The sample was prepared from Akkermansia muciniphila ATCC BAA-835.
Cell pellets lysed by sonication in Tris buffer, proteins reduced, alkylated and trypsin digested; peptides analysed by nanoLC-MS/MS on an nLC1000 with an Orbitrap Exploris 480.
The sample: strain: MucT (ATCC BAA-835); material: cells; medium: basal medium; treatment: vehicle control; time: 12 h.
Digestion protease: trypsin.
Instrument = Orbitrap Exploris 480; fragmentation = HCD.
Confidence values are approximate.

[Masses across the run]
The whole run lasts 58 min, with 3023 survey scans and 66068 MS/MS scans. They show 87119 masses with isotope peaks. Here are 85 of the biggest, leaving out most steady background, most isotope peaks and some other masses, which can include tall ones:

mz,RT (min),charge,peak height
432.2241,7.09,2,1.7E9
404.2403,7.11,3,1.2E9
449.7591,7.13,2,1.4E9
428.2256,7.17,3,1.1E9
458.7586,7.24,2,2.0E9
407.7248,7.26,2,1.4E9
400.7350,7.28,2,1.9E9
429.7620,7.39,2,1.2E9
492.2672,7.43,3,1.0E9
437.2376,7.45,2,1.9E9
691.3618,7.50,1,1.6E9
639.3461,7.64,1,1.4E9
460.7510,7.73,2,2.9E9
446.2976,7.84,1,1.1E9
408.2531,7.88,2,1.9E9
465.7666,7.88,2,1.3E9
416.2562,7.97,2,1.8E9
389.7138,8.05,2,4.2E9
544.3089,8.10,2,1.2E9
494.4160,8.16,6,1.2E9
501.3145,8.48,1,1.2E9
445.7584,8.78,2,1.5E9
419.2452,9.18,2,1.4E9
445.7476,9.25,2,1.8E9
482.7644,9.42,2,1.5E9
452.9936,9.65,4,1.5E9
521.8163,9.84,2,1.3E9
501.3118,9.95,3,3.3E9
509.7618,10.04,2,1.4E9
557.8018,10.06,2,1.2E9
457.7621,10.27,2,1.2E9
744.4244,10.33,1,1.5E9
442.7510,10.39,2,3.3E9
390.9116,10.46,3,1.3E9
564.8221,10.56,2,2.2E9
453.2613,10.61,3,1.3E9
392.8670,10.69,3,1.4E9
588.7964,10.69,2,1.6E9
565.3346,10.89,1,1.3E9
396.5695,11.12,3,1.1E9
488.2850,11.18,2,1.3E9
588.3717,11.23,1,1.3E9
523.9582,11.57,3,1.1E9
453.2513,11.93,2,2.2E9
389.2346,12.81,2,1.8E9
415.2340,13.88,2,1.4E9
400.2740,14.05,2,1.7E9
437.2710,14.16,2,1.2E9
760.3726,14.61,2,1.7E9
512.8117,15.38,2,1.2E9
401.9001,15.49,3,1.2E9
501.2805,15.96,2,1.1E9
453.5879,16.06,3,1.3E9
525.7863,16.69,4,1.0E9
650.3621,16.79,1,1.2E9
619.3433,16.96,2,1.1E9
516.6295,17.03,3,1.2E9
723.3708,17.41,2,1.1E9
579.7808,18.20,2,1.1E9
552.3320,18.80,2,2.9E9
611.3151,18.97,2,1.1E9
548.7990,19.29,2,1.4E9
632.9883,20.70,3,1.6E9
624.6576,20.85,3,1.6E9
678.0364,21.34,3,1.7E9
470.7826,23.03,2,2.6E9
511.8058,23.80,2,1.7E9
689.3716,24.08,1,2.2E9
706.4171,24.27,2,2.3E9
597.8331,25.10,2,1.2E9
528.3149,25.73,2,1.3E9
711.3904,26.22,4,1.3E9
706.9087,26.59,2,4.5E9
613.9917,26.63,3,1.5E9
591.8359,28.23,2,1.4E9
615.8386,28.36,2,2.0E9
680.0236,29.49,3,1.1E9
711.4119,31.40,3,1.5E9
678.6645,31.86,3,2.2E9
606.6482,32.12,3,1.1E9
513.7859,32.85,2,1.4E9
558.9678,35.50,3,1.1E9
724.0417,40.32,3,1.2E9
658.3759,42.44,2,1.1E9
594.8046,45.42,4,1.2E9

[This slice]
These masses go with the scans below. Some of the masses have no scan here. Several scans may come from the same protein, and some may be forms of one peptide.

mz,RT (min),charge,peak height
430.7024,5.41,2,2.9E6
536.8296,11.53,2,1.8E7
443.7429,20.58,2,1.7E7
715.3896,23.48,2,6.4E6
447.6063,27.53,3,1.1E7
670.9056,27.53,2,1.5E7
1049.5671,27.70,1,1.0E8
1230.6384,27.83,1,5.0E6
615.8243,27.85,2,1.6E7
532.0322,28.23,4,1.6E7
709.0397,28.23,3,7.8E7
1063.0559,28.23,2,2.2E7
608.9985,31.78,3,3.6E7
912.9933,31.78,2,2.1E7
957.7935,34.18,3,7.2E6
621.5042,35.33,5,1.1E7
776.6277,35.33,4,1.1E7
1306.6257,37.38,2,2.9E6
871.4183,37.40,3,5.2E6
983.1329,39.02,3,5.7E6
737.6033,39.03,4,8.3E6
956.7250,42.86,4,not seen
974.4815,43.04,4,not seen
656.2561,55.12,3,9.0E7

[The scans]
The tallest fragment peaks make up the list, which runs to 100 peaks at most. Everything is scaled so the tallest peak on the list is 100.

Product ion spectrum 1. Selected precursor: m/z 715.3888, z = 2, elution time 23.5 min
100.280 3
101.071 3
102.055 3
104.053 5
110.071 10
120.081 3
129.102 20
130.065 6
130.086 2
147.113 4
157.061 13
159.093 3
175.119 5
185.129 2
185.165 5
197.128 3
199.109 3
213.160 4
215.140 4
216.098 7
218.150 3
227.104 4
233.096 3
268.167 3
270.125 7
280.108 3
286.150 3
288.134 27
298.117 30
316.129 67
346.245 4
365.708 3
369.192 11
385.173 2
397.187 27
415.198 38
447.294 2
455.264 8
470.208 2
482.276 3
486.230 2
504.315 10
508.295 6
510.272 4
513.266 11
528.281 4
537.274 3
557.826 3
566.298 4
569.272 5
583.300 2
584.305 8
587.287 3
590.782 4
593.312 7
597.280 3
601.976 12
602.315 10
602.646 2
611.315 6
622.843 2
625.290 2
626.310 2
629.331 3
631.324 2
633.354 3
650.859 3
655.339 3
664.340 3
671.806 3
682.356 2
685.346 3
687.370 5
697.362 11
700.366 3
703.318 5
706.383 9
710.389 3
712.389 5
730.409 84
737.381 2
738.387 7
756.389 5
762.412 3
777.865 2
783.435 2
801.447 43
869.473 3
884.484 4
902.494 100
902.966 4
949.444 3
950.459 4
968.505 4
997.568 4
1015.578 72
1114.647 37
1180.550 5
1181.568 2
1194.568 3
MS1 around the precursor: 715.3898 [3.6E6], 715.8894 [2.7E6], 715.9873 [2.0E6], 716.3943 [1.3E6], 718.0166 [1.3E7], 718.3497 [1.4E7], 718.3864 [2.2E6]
Best match: EWVITAPEGTKAK
Estimated probability: 99%
Source protein: Tetratricopeptide TPR_2 repeat protein (Amuc_0025, B2UL83)
Peak annotations:
- y1, 147.113
- y2, 218.150
- y3, 346.245
- y4, 447.294
- y5, 504.315
- y6, 633.354
- y7, 730.409
- y7^2, 365.708
- y8, 801.447
- y9, 902.494
- y10, 1015.578
- y10^2, 508.295
- y11, 1114.647
- y11^2, 557.826
- b2, 316.129
- b3, 415.198
- b4, 528.281
- b5, 629.331
- b6, 700.366
- y1-18, 129.102
- y1-17, 130.086
- y8-18, 783.435
- y9-18, 884.484
- y10-18, 997.568
- b2-18, 298.117
- b3-18, 397.187
- b4-18, 510.272
- b5-18, 611.315
- b6-18, 682.356
- a1, 102.055
- a2, 288.134
- parent-18^2, 706.383
- VI-28 internal, 185.165
- IT-18 internal, 197.128
- PE-28 internal, 199.109
- VI internal, 213.160
- IT internal, 215.140
- PE internal, 227.104
- PEGT internal, 385.173
- PEGTK internal, 513.266
- PEGTKA internal, 584.305
- Imm-W, 159.093

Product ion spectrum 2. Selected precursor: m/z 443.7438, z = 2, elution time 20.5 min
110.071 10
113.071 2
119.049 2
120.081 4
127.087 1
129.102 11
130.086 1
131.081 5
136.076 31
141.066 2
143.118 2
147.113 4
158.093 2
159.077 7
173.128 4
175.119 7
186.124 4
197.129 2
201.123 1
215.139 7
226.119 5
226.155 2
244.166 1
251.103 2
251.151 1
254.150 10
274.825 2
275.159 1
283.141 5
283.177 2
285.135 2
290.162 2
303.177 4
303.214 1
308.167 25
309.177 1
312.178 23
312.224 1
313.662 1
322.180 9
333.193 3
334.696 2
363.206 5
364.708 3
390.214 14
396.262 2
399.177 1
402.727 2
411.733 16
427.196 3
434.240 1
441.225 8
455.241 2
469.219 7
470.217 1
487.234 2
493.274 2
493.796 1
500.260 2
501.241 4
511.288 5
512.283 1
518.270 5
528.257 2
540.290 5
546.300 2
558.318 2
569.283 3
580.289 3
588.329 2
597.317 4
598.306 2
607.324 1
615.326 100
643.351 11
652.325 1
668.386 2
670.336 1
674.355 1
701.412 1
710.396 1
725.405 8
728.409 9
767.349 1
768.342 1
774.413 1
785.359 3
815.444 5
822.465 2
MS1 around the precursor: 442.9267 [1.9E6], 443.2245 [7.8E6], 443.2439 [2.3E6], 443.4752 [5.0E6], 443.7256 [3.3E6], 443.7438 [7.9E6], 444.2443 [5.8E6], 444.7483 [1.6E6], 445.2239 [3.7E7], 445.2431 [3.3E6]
Best match: ASIPQGWK
Estimated probability: 99%
Source protein: Tetratricopeptide TPR_2 repeat protein (Amuc_0025, B2UL83)
Peak annotations:
- y1, 147.113
- y2, 333.193
- y3, 390.214
- y4, 518.270
- y5, 615.326
- y5^2, 308.167
- y6, 728.409
- y6^2, 364.708
- y7, 815.444
- b2, 159.077
- y1-18, 129.102
- y1-17, 130.086
- y4-18, 500.260
- y4-17, 501.241
- b2-18, 141.066
- b3-18, 254.150
- a2, 131.081
- a3, 244.166
- SI-28 internal, 173.128
- SI internal, 201.123
- PQ internal, 226.119
- PQG internal, 283.141
- PQGW internal, 469.219
Likely co-fragmented peptide: GLHFNTDYPGKLDHR, 4+, precursor 443.23. Ions: y1 175.119, y2 312.178, b4 455.241, y4 540.290, b5 569.283, y5 668.386, b6 670.336, y6 725.405, b7 785.359

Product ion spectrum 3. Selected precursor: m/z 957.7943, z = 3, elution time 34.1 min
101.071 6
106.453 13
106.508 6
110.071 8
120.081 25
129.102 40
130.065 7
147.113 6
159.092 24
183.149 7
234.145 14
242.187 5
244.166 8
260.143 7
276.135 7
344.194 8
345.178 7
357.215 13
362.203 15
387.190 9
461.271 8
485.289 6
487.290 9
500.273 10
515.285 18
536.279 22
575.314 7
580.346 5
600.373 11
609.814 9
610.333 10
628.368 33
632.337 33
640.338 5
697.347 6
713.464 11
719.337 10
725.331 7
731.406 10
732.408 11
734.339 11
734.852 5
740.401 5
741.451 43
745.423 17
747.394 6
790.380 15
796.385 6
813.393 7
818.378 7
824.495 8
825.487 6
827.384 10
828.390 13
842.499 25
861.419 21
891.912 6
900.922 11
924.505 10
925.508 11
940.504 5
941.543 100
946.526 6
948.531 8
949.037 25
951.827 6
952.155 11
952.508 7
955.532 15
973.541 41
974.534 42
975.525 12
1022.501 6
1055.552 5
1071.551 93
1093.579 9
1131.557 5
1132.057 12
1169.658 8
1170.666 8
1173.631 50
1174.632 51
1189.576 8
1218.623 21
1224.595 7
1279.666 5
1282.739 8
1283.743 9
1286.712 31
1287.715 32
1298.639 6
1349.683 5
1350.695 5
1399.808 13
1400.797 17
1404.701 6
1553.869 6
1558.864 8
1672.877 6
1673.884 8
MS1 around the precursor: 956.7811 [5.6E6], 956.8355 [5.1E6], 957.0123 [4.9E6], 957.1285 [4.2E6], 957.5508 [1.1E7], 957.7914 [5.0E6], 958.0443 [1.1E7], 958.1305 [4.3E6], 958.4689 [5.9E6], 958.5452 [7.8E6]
Best match: MKKMEVSTSTDGATWFPLAATENMPK
Estimated probability: 90%
Source protein: Tetratricopeptide TPR_2 repeat protein (Amuc_0025, B2UL83)
Peak annotations:
- y1, 147.113
- y2, 244.166
- y6, 719.337
- y7, 790.380
- y8, 861.419
- y10, 1071.551
- y10^2, 536.279
- y11, 1218.623
- y11^2, 609.814
- y12, 1404.701
- b2, 260.143
- b6, 747.394
- b9, 1022.501
- b14^2, 734.339
- b15^2, 827.384
- b16^2, 900.922
- y1-18, 129.102
- b14-18^2, 725.331
- b15-18^2, 818.378
- b16-18^2, 891.912
- Imm-F, 120.081
- Imm-W, 159.092
Likely co-fragmented peptide: KIDSALLTMPVIGNVQSK, 2+, precursor 957.54. Ions: y2 234.145, b2 242.187, b3 357.215, y3 362.203, y4 461.271, b5 515.285, y5 575.314, b6 628.368, y6 632.337, b7 741.451, y7 745.423, b8 842.499, y9 941.543, b9 973.541, b11 1169.658, y11 1173.631, b12 1282.739, y12 1286.712, y13 1399.808

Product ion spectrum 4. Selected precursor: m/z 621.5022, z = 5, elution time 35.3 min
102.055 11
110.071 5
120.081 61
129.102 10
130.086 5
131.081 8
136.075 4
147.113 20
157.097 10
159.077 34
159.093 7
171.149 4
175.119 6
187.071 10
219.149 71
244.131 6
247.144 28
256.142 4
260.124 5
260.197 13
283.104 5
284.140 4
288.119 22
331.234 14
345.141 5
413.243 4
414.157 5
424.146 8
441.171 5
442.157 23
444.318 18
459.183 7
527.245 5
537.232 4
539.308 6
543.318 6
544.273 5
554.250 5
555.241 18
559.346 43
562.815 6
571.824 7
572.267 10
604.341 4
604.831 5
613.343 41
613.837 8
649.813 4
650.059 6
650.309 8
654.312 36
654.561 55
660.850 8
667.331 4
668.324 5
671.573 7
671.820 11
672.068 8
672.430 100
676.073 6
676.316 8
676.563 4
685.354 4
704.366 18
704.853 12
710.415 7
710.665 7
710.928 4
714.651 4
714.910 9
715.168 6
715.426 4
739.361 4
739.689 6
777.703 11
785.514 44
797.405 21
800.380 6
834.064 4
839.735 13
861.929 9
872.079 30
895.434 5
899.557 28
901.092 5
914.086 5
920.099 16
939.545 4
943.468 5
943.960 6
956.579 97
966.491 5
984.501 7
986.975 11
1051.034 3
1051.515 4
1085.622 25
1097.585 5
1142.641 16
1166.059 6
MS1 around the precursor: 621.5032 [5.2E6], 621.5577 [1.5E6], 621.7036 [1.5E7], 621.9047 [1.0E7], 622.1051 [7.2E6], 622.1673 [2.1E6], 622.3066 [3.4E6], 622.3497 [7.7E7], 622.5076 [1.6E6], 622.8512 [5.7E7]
Best match: FVVGSPWDDKSYEWSNEHVNLPWRR
Estimated probability: 99%
Source protein: Tetratricopeptide TPR_2 repeat protein (Amuc_0025, B2UL83)
Peak annotations:
- y1, 175.119
- y8^2, 539.308
- y10^2, 660.850
- y11^2, 704.366
- y12^2, 797.405
- y13^2, 861.929
- y14^2, 943.468
- y15^2, 986.975
- y16^2, 1051.034
- y17^3, 739.361
- y18^2, 1166.059
- y18^3, 777.703
- y19^3, 839.735
- y20^3, 872.079
- y21^3, 901.092
- y22^3, 920.099
- b2, 247.144
- y5-17, 710.415
- a2, 219.149
- VGS internal, 244.131
- Imm-E, 102.055
- Imm-H, 110.071
- Imm-F, 120.081
- Imm-Y, 136.075
- Imm-W, 159.093
- y17^3+i, 739.689
Likely co-fragmented peptide: TGEGNLLDLAIK, 2+, precursor 622.35. Ions: y1 147.113, b2 159.077, y2 260.197, b3 288.119, y3 331.234, b4 345.141, y4 444.318, b5 459.183, y5 559.346, b6 572.267, y6 672.430, b7 685.354, y7 785.514, b8 800.380, y8 899.557, y9 956.579, b10 984.501, y10 1085.622, b11 1097.585, y11 1142.641

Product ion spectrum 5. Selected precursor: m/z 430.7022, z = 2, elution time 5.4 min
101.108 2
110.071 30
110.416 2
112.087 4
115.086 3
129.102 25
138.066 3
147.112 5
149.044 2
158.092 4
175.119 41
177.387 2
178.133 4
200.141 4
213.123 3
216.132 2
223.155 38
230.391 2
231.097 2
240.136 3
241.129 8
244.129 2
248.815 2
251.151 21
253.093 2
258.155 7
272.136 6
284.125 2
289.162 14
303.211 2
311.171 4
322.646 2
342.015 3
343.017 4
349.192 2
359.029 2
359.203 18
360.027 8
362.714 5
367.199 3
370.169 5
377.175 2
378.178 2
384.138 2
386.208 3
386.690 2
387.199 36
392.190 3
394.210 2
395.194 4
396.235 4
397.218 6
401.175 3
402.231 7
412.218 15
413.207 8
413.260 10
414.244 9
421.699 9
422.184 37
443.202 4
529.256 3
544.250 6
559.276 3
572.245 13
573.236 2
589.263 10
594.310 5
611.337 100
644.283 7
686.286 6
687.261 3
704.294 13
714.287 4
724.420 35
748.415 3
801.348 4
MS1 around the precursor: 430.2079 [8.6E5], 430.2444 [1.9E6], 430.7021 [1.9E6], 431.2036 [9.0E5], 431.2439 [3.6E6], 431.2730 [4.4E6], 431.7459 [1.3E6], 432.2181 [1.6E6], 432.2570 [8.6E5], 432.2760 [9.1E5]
Best match: RDGNENR
Estimated probability: 98%
Source protein: Tetratricopeptide TPR_2 repeat protein (Amuc_0025, B2UL83)
Peak annotations:
- y1, 175.119
- y2, 289.162
- y5, 589.263
- y6, 704.294
- b2, 272.136
- b4, 443.202
- b5, 572.245
- b6, 686.286
- y1-17, 158.092
- y3-17, 401.175
- y6-17, 687.261
- a5, 544.250
- parent-18^2, 421.699
- parent-17^2, 422.184
- Imm-R-17, 112.087

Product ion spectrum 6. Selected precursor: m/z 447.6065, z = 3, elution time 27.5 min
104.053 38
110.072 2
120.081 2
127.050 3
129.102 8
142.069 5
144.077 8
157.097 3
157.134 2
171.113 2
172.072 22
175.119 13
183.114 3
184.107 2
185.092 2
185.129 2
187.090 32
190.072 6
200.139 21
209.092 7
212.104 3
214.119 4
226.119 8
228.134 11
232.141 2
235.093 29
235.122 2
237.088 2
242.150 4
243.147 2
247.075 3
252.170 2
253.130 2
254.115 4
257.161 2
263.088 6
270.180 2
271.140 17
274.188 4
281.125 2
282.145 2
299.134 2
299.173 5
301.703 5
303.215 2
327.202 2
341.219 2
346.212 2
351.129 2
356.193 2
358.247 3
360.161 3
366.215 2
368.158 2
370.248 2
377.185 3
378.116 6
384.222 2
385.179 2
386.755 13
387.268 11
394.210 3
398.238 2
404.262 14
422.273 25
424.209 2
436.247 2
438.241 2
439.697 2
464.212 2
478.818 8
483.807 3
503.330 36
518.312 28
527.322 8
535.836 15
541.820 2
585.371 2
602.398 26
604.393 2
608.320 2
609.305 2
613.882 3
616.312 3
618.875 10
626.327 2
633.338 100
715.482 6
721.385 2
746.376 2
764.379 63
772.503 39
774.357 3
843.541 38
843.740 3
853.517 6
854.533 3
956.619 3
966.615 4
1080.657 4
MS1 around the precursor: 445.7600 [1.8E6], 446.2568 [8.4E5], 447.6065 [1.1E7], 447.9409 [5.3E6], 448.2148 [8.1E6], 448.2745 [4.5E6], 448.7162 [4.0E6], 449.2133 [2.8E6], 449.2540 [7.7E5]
Best match: NGVNLAGLVVTKR
Estimated probability: 99%
Source protein: Tetratricopeptide TPR_2 repeat protein (Amuc_0025, B2UL83)
Peak annotations:
- y1, 175.119
- y2, 303.215
- y3, 404.262
- y4, 503.330
- y4^2, 252.170
- y5, 602.398
- y5^2, 301.703
- y6, 715.482
- y6^2, 358.247
- y7, 772.503
- y7^2, 386.755
- y8, 843.541
- y8^2, 422.273
- y9, 956.619
- y9^2, 478.818
- y10^2, 535.836
- y11^2, 585.371
- y12^2, 613.882
- b2, 172.072
- b3, 271.140
- b4, 385.179
- b7, 626.327
- y10-17^2, 527.322
- b3-18, 253.130
- b3-17, 254.115
- b4-17, 368.158
- b7-18, 608.320
- b7-17, 609.305
- a2, 144.077
- a3, 243.147
- LAG internal, 242.150
- GLV internal, 270.180
- NLA internal, 299.173
- VNL internal, 327.202
- AGLV internal, 341.219
- NLAG internal, 356.193
- GVNL internal, 384.222
- VNLA internal, 398.238
Likely co-fragmented peptide: MMDMLVR, 2+, precursor 448.21. Ions: b2 263.088, y2 274.188, b3 378.116, y3 387.268, y4 518.312, y5 633.338, y6 764.379

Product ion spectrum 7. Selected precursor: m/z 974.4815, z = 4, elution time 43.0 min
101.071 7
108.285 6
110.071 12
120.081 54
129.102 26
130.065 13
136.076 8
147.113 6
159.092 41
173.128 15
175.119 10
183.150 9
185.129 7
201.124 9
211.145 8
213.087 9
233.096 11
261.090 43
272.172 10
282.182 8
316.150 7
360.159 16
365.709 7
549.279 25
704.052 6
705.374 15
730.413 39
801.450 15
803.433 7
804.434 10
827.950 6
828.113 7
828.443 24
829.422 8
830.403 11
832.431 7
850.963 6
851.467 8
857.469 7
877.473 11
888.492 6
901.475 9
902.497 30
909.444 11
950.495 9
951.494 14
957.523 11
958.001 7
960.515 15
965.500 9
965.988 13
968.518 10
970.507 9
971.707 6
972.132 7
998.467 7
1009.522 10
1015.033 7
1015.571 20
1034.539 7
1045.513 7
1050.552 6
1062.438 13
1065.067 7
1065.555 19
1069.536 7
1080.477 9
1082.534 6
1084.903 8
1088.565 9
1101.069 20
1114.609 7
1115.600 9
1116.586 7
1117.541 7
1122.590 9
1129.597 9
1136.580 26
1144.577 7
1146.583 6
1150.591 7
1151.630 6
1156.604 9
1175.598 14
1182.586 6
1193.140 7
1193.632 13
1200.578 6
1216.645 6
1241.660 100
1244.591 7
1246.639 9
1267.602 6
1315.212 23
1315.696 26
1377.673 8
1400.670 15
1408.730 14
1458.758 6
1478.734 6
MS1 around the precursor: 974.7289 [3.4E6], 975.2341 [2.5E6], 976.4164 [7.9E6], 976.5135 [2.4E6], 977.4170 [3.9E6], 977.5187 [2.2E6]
Relative to scan 1, this peptide measures about 2465.13 Da heavier. Recurring here: scan 1's y1, y7, y7^2, y8, y9 and y10.
Best match: MEVSTSTDGATWFPLAATENMPKEWVITAPEGTKAK
Estimated probability: 90%
Source protein: Tetratricopeptide TPR_2 repeat protein (Amuc_0025, B2UL83)
Peak annotations:
- y1, 147.113
- y7, 730.413
- y7^2, 365.709
- y8, 801.450
- y9, 902.497
- y10, 1015.571
- y15^2, 827.950
- y17^2, 950.495
- y18^2, 1015.033
- y19^2, 1065.555
- y20^2, 1101.069
- y21^2, 1136.580
- y22^2, 1193.140
- y23^2, 1241.660
- y23^3, 828.113
- y24^2, 1315.212
- y26^2, 1458.758
- b2, 261.090
- b3, 360.159
- y1-18, 129.102
- y2-17, 201.124
- b11-18, 1062.438
- a2, 233.096
- PL-28 internal, 183.150
- LA internal, 185.129
- PL internal, 211.145
- PLA internal, 282.182
- EVS internal, 316.150
- Imm-F, 120.081
- Imm-W, 159.092
- y22^2+i, 1193.632

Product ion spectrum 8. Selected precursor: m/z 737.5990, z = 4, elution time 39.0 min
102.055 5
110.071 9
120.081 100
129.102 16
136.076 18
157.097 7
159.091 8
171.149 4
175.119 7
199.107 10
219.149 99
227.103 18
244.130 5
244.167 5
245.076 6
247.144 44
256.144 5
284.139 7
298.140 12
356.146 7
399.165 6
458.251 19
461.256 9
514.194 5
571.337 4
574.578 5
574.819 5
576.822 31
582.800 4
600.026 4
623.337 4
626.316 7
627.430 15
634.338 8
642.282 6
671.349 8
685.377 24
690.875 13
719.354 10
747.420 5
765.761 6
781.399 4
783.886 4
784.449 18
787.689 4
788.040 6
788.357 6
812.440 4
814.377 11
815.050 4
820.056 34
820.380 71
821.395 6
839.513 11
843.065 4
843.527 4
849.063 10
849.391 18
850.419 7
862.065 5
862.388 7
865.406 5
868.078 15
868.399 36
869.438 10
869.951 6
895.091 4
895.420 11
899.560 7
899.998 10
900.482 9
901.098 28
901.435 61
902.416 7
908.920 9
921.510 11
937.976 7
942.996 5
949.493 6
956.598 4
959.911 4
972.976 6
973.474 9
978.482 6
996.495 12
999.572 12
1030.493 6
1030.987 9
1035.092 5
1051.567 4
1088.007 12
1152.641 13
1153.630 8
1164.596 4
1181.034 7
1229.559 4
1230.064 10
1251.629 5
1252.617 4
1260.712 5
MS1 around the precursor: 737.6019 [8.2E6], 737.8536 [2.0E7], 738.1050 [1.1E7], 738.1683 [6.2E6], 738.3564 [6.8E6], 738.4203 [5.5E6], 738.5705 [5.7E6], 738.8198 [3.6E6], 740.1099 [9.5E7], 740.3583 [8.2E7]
Compared with scan 4, the neutral mass is about 156.11 Da lighter. Shared peaks include that scan's b2 and y1. Moved by the same mass, divided by the ion's charge: that scan's y8^2 to 461.256 (y7^2 here), y10^2 to 582.800 (y9^2 here), y11^2 to 626.316 (y10^2 here), y12^2 to 719.354 (y11^2 here), y13^2 to 783.886 (y12^2 here).
Best match: FVVGSPWDDKSYEWSNEHVNLPWR
Estimated probability: 99%
Source protein: Tetratricopeptide TPR_2 repeat protein (Amuc_0025, B2UL83)
Peak annotations:
- y1, 175.119
- y3, 458.251
- y4, 571.337
- y5, 685.377
- y6, 784.449
- y7, 921.510
- y7^2, 461.256
- y9, 1164.596
- y9^2, 582.800
- y10, 1251.629
- y10^2, 626.316
- y11^2, 719.354
- y12^2, 783.886
- y13^2, 865.406
- y14^2, 908.920
- y15^2, 972.976
- y16^2, 1030.493
- y17^2, 1088.007
- y18^2, 1181.034
- y18^3, 787.689
- y19^2, 1229.559
- y19^3, 820.056
- y20^3, 849.063
- y21^3, 868.078
- y22^3, 901.098
- b2, 247.144
- a2, 219.149
- VG-28 internal, 129.102
- VG internal, 157.097
- DK internal, 244.130
- PW-28 internal, 256.144
- PW internal, 284.139
- PWD internal, 399.165
- PWDD internal, 514.194
- Imm-E, 102.055
- Imm-H, 110.071
- Imm-F, 120.081
- Imm-Y, 136.076
- Imm-W, 159.091
- y20^3+i, 849.391
- y22^3+i, 901.435
- y15^2+i, 973.474
- y16^2+i, 1030.987
- y19^2+i, 1230.064
Likely co-fragmented peptide: LGMHLAGTSQPEESISYFDEILDPSEPDPVRKK, 5+, precursor 737.97. Ions: b6 623.337, y5 627.430, b8 781.399, y7 839.513, b10 996.495, y10 1152.641

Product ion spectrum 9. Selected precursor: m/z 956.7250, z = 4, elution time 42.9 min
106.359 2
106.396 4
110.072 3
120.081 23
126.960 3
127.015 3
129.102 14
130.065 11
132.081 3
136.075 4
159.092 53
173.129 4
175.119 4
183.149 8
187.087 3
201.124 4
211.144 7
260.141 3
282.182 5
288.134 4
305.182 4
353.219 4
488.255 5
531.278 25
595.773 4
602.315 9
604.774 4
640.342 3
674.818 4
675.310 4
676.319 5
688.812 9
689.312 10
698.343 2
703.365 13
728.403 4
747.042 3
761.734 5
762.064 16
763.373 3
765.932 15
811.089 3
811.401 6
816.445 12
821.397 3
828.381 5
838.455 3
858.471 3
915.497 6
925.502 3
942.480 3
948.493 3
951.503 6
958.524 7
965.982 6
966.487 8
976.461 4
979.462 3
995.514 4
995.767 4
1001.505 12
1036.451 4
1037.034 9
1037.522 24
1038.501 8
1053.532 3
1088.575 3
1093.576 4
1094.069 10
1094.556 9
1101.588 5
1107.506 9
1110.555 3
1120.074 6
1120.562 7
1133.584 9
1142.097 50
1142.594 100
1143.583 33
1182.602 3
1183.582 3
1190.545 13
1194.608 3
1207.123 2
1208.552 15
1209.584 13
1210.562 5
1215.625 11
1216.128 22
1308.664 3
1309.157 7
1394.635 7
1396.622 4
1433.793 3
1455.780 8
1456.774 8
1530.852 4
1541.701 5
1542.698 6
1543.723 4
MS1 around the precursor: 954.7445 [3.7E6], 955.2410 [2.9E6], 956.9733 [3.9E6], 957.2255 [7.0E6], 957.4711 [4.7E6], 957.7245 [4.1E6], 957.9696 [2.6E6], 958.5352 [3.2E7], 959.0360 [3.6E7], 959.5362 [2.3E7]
Best match: KMEVSTSTDGATWFPLAATENMPKEWVITAPEGTK
Estimated probability: 99%
Source protein: Tetratricopeptide TPR_2 repeat protein (Amuc_0025, B2UL83)
Peak annotations:
- y3, 305.182
- y5, 531.278
- y6, 602.315
- y7, 703.365
- y8, 816.445
- y9, 915.497
- y10, 1101.588
- y13, 1455.780
- y13^2, 728.403
- y17^2, 965.982
- y18^2, 1001.505
- y19^2, 1037.034
- y20^2, 1093.576
- y21^2, 1142.097
- y21^3, 761.734
- y22^2, 1215.625
- y23^2, 1308.664
- b2, 260.141
- b4, 488.255
- b7, 763.373
- b10, 1036.451
- b11, 1107.506
- b12, 1208.552
- b12^2, 604.774
- b13, 1394.635
- b14, 1541.701
- y1-18, 129.102
- y21-17^2, 1133.584
- y22-17^2, 1207.123
- b12-18, 1190.545
- b12-18^2, 595.773
- b13-18^2, 688.812
- b13-17^2, 689.312
- PL-28 internal, 183.149
- PL internal, 211.144
- PLA internal, 282.182
- TW internal, 288.134
- PLAA internal, 353.219
- PKEWV internal, 640.342
- Imm-F, 120.081
- Imm-W, 159.092
- y17^2+i, 966.487
- y21^2+i, 1142.594
- y22^2+i, 1216.128
- y23^2+i, 1309.157
- y13+i, 1456.774
- b14+i, 1542.698

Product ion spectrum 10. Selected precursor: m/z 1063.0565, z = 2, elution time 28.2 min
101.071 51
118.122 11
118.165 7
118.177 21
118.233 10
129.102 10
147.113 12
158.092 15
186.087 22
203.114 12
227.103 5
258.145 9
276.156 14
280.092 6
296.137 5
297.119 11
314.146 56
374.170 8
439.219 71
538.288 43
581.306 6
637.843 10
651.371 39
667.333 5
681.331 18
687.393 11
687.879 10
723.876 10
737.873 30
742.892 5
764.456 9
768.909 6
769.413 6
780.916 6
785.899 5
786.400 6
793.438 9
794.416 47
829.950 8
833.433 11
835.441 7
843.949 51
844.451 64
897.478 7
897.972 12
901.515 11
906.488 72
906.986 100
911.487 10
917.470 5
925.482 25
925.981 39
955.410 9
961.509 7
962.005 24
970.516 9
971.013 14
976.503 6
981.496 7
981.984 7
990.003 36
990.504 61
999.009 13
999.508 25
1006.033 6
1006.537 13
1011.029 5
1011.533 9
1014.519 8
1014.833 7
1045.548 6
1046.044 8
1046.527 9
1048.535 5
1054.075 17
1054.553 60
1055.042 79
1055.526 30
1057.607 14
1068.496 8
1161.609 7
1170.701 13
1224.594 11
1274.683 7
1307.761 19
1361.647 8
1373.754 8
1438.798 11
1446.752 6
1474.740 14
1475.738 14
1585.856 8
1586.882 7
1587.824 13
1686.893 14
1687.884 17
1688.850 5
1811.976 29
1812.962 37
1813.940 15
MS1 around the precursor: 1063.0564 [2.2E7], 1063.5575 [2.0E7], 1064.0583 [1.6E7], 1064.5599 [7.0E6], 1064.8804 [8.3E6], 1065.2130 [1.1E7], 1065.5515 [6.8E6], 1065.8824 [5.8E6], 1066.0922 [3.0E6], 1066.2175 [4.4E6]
Best match: NAQPEFMHLRHILVYEK
Estimated probability: 99%
Source protein: Tetratricopeptide TPR_2 repeat protein (Amuc_0025, B2UL83)
Peak annotations:
- y1, 147.113
- y2, 276.156
- y3, 439.219
- y4, 538.288
- y5, 651.371
- y6, 764.456
- y7, 901.515
- y8, 1057.607
- y9, 1170.701
- y10, 1307.761
- y11, 1438.798
- y12, 1585.856
- y12^2, 793.438
- y14, 1811.976
- y14^2, 906.488
- y15^2, 970.516
- y16^2, 1006.033
- b2, 186.087
- b3, 314.146
- b8, 955.410
- b9, 1068.496
- b10, 1224.594
- b11, 1361.647
- b11^2, 681.331
- b12, 1474.740
- b12^2, 737.873
- b13, 1587.824
- b13^2, 794.416
- b14, 1686.893
- b14^2, 843.949
- b15^2, 925.482
- b16^2, 990.003
- y1-18, 129.102
- y2-18, 258.145
- y14-18^2, 897.478
- y14-17^2, 897.972
- y15-18^2, 961.509
- y15-17^2, 962.005
- b3-18, 296.137
- b3-17, 297.119
- b13-17^2, 785.899
- b14-17^2, 835.441
- b16-17^2, 981.496
- a2, 158.092
- a12, 1446.752
- PE internal, 227.103
- PEF internal, 374.170
- Imm-Q, 101.071
- b13-17^2+i, 786.400
- b14^2+i, 844.451
- y14^2+i, 906.986
- b15^2+i, 925.981
- y15^2+i, 971.013
- b16^2+i, 990.504
- y16^2+i, 1006.537
- b12+i, 1475.738
- b14+i, 1687.884

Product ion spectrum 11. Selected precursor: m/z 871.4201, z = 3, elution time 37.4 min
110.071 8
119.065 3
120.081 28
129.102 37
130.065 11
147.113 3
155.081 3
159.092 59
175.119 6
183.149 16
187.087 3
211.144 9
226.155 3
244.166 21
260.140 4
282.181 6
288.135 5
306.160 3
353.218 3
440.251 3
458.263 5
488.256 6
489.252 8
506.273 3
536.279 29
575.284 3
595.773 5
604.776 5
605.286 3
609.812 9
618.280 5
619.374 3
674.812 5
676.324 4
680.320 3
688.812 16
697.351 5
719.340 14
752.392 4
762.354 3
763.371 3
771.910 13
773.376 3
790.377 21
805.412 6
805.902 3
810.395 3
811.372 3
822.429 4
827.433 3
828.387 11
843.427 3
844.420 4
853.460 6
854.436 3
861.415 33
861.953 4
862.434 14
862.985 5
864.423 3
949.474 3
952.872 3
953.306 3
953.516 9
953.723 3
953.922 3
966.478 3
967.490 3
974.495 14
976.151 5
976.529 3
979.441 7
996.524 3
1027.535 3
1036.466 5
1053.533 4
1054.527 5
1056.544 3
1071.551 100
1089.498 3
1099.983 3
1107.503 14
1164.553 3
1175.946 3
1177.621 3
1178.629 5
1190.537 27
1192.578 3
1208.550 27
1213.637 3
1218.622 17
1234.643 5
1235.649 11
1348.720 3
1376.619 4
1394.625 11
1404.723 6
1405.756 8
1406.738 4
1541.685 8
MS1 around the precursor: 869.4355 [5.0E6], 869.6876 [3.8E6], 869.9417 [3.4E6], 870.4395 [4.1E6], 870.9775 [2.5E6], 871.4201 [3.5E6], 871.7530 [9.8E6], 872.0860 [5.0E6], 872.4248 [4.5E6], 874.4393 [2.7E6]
Relative to scan 3, this peptide measures about 259.12 Da lighter. Shared peaks include that scan's y6, y7, y8, y10, y10^2, y11, y11^2 and y12. Shifted by that mass, divided by the ion's charge: that scan's b9 to 763.371 (b7 here), b14^2 to 604.776 (b12^2 here).
Best match: KMEVSTSTDGATWFPLAATENMPK
Estimated probability: 99%
Source protein: Tetratricopeptide TPR_2 repeat protein (Amuc_0025, B2UL83)
Peak annotations:
- y1, 147.113
- y2, 244.166
- y4, 489.252
- y5, 618.280
- y6, 719.340
- y7, 790.377
- y8, 861.415
- y9, 974.495
- y10, 1071.551
- y10^2, 536.279
- y11, 1218.622
- y11^2, 609.812
- y12, 1404.723
- b2, 260.140
- b4, 488.256
- b5, 575.284
- b6, 676.324
- b7, 763.371
- b8, 864.423
- b9, 979.441
- b10, 1036.466
- b11, 1107.503
- b12, 1208.550
- b12^2, 604.776
- b13, 1394.625
- b14, 1541.685
- y1-18, 129.102
- y2-18, 226.155
- y10-18, 1053.533
- y10-17, 1054.527
- b11-18, 1089.498
- b12-18, 1190.537
- b12-18^2, 595.773
- b13-18, 1376.619
- b13-18^2, 688.812
- b14-18^2, 762.354
- b15-17^2, 811.372
- PL-28 internal, 183.149
- PL internal, 211.144
- PLA internal, 282.181
- TW internal, 288.135
- PLAA internal, 353.218
- Imm-F, 120.081
- Imm-W, 159.092

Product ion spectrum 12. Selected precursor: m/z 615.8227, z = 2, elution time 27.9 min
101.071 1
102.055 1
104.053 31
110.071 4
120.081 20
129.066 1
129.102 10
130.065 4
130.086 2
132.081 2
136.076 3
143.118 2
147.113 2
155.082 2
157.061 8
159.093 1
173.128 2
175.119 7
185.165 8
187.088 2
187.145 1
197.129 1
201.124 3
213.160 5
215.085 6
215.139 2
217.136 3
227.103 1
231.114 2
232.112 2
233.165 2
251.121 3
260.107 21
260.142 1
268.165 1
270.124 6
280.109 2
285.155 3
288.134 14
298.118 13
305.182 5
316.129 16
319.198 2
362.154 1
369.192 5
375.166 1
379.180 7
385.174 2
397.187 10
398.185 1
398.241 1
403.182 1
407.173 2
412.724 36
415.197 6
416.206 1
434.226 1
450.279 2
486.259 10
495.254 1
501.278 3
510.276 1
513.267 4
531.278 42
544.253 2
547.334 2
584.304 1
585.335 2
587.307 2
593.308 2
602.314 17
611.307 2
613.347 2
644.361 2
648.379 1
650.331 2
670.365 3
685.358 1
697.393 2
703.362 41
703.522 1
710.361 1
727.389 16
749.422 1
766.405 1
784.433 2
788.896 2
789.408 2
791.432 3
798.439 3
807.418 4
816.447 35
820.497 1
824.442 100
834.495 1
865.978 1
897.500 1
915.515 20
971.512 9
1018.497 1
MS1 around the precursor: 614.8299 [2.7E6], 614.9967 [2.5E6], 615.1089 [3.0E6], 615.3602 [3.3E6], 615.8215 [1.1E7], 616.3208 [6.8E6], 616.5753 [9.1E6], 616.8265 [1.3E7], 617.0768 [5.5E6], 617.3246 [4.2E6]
Relative to scan 1, the neutral mass is about 199.13 Da lighter. Shared peaks include scan 1's b2, b3 and y1. Moved by the same mass: that scan's y5 to 305.182 (y3 here), y6 to 434.226 (y4 here), y7 to 531.278 (y5 here), y8 to 602.314 (y6 here), y9 to 703.362 (y7 here).
Best match: EWVITAPEGTK
Estimated probability: 99%
Source protein: Tetratricopeptide TPR_2 repeat protein (Amuc_0025, B2UL83)
Peak annotations:
- y1, 147.113
- y3, 305.182
- y4, 434.226
- y5, 531.278
- y6, 602.314
- y7, 703.362
- y8, 816.447
- y9, 915.515
- b2, 316.129
- b3, 415.197
- y1-18, 129.102
- y1-17, 130.086
- y5-18, 513.267
- y6-18, 584.304
- y7-18, 685.358
- y8-18, 798.439
- y9-18, 897.500
- b2-18, 298.118
- b3-18, 397.187
- b4-18, 510.276
- a1, 102.055
- a2, 288.134
- PEGT internal, 385.174
- Imm-W, 159.093

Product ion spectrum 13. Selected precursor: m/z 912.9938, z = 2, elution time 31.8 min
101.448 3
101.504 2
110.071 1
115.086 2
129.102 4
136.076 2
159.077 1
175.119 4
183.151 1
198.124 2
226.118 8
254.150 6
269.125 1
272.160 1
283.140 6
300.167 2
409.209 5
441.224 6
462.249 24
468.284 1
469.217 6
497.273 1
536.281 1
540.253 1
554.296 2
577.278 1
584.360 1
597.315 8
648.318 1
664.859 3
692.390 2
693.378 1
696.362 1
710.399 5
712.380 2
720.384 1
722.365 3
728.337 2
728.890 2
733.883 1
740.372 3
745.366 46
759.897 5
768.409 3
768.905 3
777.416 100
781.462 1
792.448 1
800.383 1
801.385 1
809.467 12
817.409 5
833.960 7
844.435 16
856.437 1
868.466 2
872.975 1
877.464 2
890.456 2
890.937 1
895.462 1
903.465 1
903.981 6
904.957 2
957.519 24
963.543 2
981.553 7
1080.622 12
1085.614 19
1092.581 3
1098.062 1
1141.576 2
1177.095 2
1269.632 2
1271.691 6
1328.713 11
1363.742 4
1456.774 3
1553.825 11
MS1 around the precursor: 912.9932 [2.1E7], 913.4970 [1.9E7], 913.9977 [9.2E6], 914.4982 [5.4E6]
Relative to scan 2, the neutral mass is about 938.50 Da heavier. Shared peaks include that scan's b2. Moved by the same mass: that scan's y1 to 1085.614 (y10 here), y2 to 1271.691 (y11 here), y3 to 1328.713 (y12 here), y4 to 1456.774 (y13 here), y5 to 1553.825 (y14 here).
Best match: ASIPQGWKLVPADGMVR
Estimated probability: 99%
Source protein: Tetratricopeptide TPR_2 repeat protein (Amuc_0025, B2UL83)
Peak annotations:
- y1, 175.119
- y4, 462.249
- y5, 577.278
- y6, 648.318
- y7, 745.366
- y8, 844.435
- y9, 957.519
- y10, 1085.614
- y11, 1271.691
- y12, 1328.713
- y12^2, 664.859
- y13, 1456.774
- y13^2, 728.890
- y14, 1553.825
- y14^2, 777.416
- y15^2, 833.960
- b2, 159.077
- b3, 272.160
- b5, 497.273
- b6, 554.296
- b7, 740.372
- b8, 868.466
- b9, 981.553
- b10, 1080.622
- b13, 1363.742
- y7-17, 728.337
- y13-17^2, 720.384
- y14-18^2, 768.409
- y14-17^2, 768.905
- b3-18, 254.150
- b6-18, 536.281
- b7-18, 722.365
- b9-18, 963.543
- a7, 712.380
- parent-18^2, 903.981
- PQ-28 internal, 198.124
- PQ internal, 226.118
- PQG internal, 283.140
- PQGW internal, 469.217
- PQGWK internal, 597.315
- PQGWKL internal, 710.399

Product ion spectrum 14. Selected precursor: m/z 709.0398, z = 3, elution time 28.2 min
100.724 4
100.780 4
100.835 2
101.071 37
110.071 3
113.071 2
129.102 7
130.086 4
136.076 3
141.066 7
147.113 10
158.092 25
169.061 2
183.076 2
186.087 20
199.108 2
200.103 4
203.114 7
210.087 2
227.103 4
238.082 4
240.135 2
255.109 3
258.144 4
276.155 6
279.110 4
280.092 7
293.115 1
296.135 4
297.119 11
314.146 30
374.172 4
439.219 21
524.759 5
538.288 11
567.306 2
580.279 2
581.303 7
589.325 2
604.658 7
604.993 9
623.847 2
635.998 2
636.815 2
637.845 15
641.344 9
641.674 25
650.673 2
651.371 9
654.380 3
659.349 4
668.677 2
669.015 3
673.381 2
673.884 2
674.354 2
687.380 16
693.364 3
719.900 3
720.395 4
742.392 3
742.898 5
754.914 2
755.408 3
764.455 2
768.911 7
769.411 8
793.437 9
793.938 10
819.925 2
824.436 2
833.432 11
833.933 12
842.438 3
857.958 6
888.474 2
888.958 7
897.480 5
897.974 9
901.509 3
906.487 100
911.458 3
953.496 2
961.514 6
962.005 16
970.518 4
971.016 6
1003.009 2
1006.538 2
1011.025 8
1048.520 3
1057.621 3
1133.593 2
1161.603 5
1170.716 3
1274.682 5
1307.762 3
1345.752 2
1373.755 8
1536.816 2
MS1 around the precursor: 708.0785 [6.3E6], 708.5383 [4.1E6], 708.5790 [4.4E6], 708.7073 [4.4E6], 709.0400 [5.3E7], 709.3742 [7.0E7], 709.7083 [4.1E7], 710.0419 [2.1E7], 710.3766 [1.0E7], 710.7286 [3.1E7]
Same neutral mass as scan 10, in a different charge state and at about the same time. The peaks in common include scan 10's y5, y6, y7, y8, y10, y12^2, y14^2 and y15^2.
Best match: NAQPEFMHLRHILVYEK
Estimated probability: 99%
Source protein: Tetratricopeptide TPR_2 repeat protein (Amuc_0025, B2UL83)
Peak annotations:
- y1, 147.113
- y2, 276.155
- y3, 439.219
- y4, 538.288
- y5, 651.371
- y6, 764.455
- y7, 901.509
- y8, 1057.621
- y10, 1307.762
- y10^2, 654.380
- y11^2, 719.900
- y12^2, 793.437
- y13^2, 857.958
- y14^2, 906.487
- y14^3, 604.658
- y15^2, 970.518
- b2, 186.087
- b3, 314.146
- y1-18, 129.102
- y1-17, 130.086
- y2-18, 258.144
- y14-18^2, 897.480
- y14-17^2, 897.974
- y15-18^2, 961.514
- y15-17^2, 962.005
- b2-17, 169.061
- b3-18, 296.135
- b3-17, 297.119
- a2, 158.092
- PE-28 internal, 199.108
- AQ internal, 200.103
- PE internal, 227.103
- YE internal, 293.115
- PEF internal, 374.172
- Imm-Q, 101.071
- Imm-H, 110.071
- Imm-Y, 136.076
- y14^3+i, 604.993
- y11^2+i, 720.395
- y12^2+i, 793.938
- y15^2+i, 971.016

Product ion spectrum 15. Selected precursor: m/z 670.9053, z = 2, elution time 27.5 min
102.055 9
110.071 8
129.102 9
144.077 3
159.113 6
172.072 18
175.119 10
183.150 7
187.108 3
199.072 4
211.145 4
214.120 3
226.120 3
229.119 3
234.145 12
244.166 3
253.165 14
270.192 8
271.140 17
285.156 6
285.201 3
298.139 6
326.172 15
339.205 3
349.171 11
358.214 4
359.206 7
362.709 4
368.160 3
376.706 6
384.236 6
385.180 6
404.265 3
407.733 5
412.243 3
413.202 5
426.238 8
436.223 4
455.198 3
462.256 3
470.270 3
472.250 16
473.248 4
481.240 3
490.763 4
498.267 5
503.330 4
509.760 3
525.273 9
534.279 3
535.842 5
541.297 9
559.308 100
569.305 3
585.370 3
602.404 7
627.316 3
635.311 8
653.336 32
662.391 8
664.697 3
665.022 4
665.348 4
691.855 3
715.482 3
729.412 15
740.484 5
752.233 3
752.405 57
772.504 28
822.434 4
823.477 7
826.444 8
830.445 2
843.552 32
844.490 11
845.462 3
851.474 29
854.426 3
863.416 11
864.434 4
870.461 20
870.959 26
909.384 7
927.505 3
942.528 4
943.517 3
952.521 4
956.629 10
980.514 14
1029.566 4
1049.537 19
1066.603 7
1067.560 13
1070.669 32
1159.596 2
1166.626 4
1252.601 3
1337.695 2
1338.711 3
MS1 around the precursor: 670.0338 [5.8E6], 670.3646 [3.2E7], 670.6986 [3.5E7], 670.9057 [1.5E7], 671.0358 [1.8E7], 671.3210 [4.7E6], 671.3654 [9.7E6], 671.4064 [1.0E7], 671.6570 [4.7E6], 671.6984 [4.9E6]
Same neutral mass as scan 6, at another charge and at about the same time. Shared peaks include that scan's y3, y4, y5, y6, y7, y9, y10^2 and y11^2.
Best match: NGVNLAGLVVTKR
Estimated probability: 99%
Source protein: Tetratricopeptide TPR_2 repeat protein (Amuc_0025, B2UL83)
Peak annotations:
- y1, 175.119
- y3, 404.265
- y4, 503.330
- y5, 602.404
- y6, 715.482
- y7, 772.504
- y9, 956.629
- y10, 1070.669
- y10^2, 535.842
- y11^2, 585.370
- b2, 172.072
- b3, 271.140
- b4, 385.180
- b5, 498.267
- b6, 569.305
- y2-18, 285.201
- b4-17, 368.160
- b5-17, 481.240
- a2, 144.077
- a5, 470.270
- parent-17^2, 662.391
Likely co-fragmented peptide: AGVRPGDVVESVNGIPLDSK, 3+, precursor 670.36. Ions: y2 234.145, y3 349.171, b4 384.236, y4 462.256, y5 559.308, b7 653.336, y7 729.412, b8 752.405, b9 851.474, y9 942.528, b10 980.514

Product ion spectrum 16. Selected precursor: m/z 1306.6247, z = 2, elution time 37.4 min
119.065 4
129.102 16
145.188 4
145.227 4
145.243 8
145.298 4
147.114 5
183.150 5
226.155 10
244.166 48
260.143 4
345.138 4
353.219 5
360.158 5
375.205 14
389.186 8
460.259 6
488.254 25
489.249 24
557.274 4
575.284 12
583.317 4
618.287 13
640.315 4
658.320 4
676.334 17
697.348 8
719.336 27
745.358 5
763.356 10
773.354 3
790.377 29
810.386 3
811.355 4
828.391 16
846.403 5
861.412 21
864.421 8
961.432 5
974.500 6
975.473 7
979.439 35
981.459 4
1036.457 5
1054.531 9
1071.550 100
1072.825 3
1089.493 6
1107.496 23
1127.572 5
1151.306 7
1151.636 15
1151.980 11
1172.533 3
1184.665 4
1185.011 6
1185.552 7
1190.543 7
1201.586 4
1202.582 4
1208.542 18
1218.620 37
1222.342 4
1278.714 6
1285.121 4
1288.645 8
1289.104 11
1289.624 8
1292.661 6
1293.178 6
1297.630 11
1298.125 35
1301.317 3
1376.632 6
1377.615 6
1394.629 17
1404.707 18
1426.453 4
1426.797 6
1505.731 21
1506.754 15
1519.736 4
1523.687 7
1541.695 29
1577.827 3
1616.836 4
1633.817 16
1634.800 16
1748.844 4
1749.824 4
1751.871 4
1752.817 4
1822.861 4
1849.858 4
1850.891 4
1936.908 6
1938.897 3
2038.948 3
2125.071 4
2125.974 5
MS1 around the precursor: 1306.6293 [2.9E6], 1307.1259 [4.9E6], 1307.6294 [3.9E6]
The same neutral mass as scan 11, in a different charge state and at about the same time. Recurring here: scan 11's y5, y6, y7, y8, y9, y10, y11 and y12.
Best match: KMEVSTSTDGATWFPLAATENMPK
Estimated probability: 99%
Source protein: Tetratricopeptide TPR_2 repeat protein (Amuc_0025, B2UL83)
Peak annotations:
- y1, 147.114
- y2, 244.166
- y3, 375.205
- y4, 489.249
- y5, 618.287
- y6, 719.336
- y7, 790.377
- y8, 861.412
- y9, 974.500
- y10, 1071.550
- y11, 1218.620
- y12, 1404.707
- y13, 1505.731
- y15, 1633.817
- y16, 1748.844
- y17, 1849.858
- y18, 1936.908
- b2, 260.143
- b3, 389.186
- b4, 488.254
- b5, 575.284
- b6, 676.334
- b7, 763.356
- b8, 864.421
- b9, 979.439
- b10, 1036.457
- b11, 1107.496
- b12, 1208.542
- b13, 1394.629
- b14, 1541.695
- b17, 1822.861
- y1-18, 129.102
- y2-18, 226.155
- y7-17, 773.354
- y10-17, 1054.531
- y11-17, 1201.586
- b5-18, 557.274
- b6-18, 658.320
- b7-18, 745.358
- b8-18, 846.403
- b9-18, 961.432
- b11-18, 1089.493
- b12-18, 1190.543
- b13-18, 1376.632
- b13-17, 1377.615
- b14-18, 1523.687
- b15-17^2, 811.355
- a4, 460.259
- parent-18^2, 1297.630
- parent-17^2, 1298.125
- TEN internal, 345.138
- PLAA internal, 353.219
- MEV internal, 360.158
- y11-17+i, 1202.582

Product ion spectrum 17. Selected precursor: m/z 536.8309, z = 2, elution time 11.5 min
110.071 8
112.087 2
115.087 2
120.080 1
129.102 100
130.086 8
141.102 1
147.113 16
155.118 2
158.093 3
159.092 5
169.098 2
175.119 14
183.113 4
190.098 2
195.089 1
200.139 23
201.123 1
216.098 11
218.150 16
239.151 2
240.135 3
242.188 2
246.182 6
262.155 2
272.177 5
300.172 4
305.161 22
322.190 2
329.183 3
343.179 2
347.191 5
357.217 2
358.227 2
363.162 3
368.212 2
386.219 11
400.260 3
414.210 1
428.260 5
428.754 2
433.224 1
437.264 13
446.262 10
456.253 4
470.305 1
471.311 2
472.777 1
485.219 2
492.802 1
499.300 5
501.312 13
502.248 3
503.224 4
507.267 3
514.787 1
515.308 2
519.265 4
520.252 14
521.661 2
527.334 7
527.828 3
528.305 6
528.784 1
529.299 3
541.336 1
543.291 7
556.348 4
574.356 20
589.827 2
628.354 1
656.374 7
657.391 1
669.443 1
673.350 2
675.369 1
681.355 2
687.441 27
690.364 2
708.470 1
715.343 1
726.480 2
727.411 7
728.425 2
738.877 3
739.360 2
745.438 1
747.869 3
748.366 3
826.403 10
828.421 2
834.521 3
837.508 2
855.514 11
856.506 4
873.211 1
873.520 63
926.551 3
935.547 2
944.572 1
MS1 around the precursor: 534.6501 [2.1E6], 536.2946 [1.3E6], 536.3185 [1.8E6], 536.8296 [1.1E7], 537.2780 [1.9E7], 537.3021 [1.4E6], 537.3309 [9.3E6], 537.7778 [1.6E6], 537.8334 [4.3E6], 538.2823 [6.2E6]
Best match: AKWIKVEAK
Estimated probability: 99%
Source protein: Tetratricopeptide TPR_2 repeat protein (Amuc_0025, B2UL83)
Peak annotations:
- y1, 147.113
- y2, 218.150
- y3, 347.191
- y4, 446.262
- y5, 574.356
- y6, 687.441
- y7, 873.520
- y7^2, 437.264
- y8^2, 501.312
- b2, 200.139
- b3, 386.219
- b4, 499.300
- b7, 855.514
- b7^2, 428.260
- b8, 926.551
- y1-18, 129.102
- y1-17, 130.086
- y2-17, 201.123
- y3-18, 329.183
- y5-18, 556.348
- y7-17^2, 428.754
- y8-17^2, 492.802
- b2-17, 183.113
- b3-18, 368.212
- a3, 358.227
- a4, 471.311
- parent-18^2, 527.828
- IK internal, 242.188
- WI-28 internal, 272.177
- WI internal, 300.172
- WIKV internal, 527.334
- Imm-W, 159.092

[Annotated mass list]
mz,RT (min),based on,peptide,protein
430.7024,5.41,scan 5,RDGNENR,Tetratricopeptide TPR_2 repeat protein (B2UL83)
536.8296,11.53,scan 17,AKWIKVEAK,Tetratricopeptide TPR_2 repeat protein (B2UL83)
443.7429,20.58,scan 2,ASIPQGWK,Tetratricopeptide TPR_2 repeat protein (B2UL83)
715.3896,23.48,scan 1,EWVITAPEGTKAK,Tetratricopeptide TPR_2 repeat protein (B2UL83)
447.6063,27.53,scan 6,NGVNLAGLVVTKR,Tetratricopeptide TPR_2 repeat protein (B2UL83)
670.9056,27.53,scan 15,NGVNLAGLVVTKR,Tetratricopeptide TPR_2 repeat protein (B2UL83)
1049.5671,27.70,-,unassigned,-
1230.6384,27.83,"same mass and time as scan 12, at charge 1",EWVITAPEGTK,Tetratricopeptide TPR_2 repeat protein (B2UL83)
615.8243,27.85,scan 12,EWVITAPEGTK,Tetratricopeptide TPR_2 repeat protein (B2UL83)
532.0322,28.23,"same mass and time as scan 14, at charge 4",NAQPEFMHLRHILVYEK,Tetratricopeptide TPR_2 repeat protein (B2UL83)
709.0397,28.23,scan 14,NAQPEFMHLRHILVYEK,Tetratricopeptide TPR_2 repeat protein (B2UL83)
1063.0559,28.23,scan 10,NAQPEFMHLRHILVYEK,Tetratricopeptide TPR_2 repeat protein (B2UL83)
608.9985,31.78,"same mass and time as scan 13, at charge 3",ASIPQGWKLVPADGMVR,Tetratricopeptide TPR_2 repeat protein (B2UL83)
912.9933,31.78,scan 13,ASIPQGWKLVPADGMVR,Tetratricopeptide TPR_2 repeat protein (B2UL83)
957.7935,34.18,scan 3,MKKMEVSTSTDGATWFPLAATENMPK,Tetratricopeptide TPR_2 repeat protein (B2UL83)
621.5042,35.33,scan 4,FVVGSPWDDKSYEWSNEHVNLPWRR,Tetratricopeptide TPR_2 repeat protein (B2UL83)
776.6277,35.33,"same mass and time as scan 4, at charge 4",FVVGSPWDDKSYEWSNEHVNLPWRR,Tetratricopeptide TPR_2 repeat protein (B2UL83)
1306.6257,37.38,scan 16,KMEVSTSTDGATWFPLAATENMPK,Tetratricopeptide TPR_2 repeat protein (B2UL83)
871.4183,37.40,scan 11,KMEVSTSTDGATWFPLAATENMPK,Tetratricopeptide TPR_2 repeat protein (B2UL83)
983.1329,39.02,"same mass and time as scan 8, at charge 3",FVVGSPWDDKSYEWSNEHVNLPWR,Tetratricopeptide TPR_2 repeat protein (B2UL83)
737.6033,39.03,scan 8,FVVGSPWDDKSYEWSNEHVNLPWR,Tetratricopeptide TPR_2 repeat protein (B2UL83)
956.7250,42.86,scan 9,KMEVSTSTDGATWFPLAATENMPKEWVITAPEGTK,Tetratricopeptide TPR_2 repeat protein (B2UL83)
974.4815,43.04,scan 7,MEVSTSTDGATWFPLAATENMPKEWVITAPEGTKAK,Tetratricopeptide TPR_2 repeat protein (B2UL83)
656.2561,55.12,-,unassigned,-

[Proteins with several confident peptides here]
- Scans 1, 2, 3, 4, 5, 6, 7, 8, 9, 10, 11, 12, 13, 14, 15, 16 and 17: 14 peptides of Tetratricopeptide TPR_2 repeat protein (Amuc_0025, B2UL83). These scans cover residues 252-276, 640-656 and 696-777 of its 777 residues.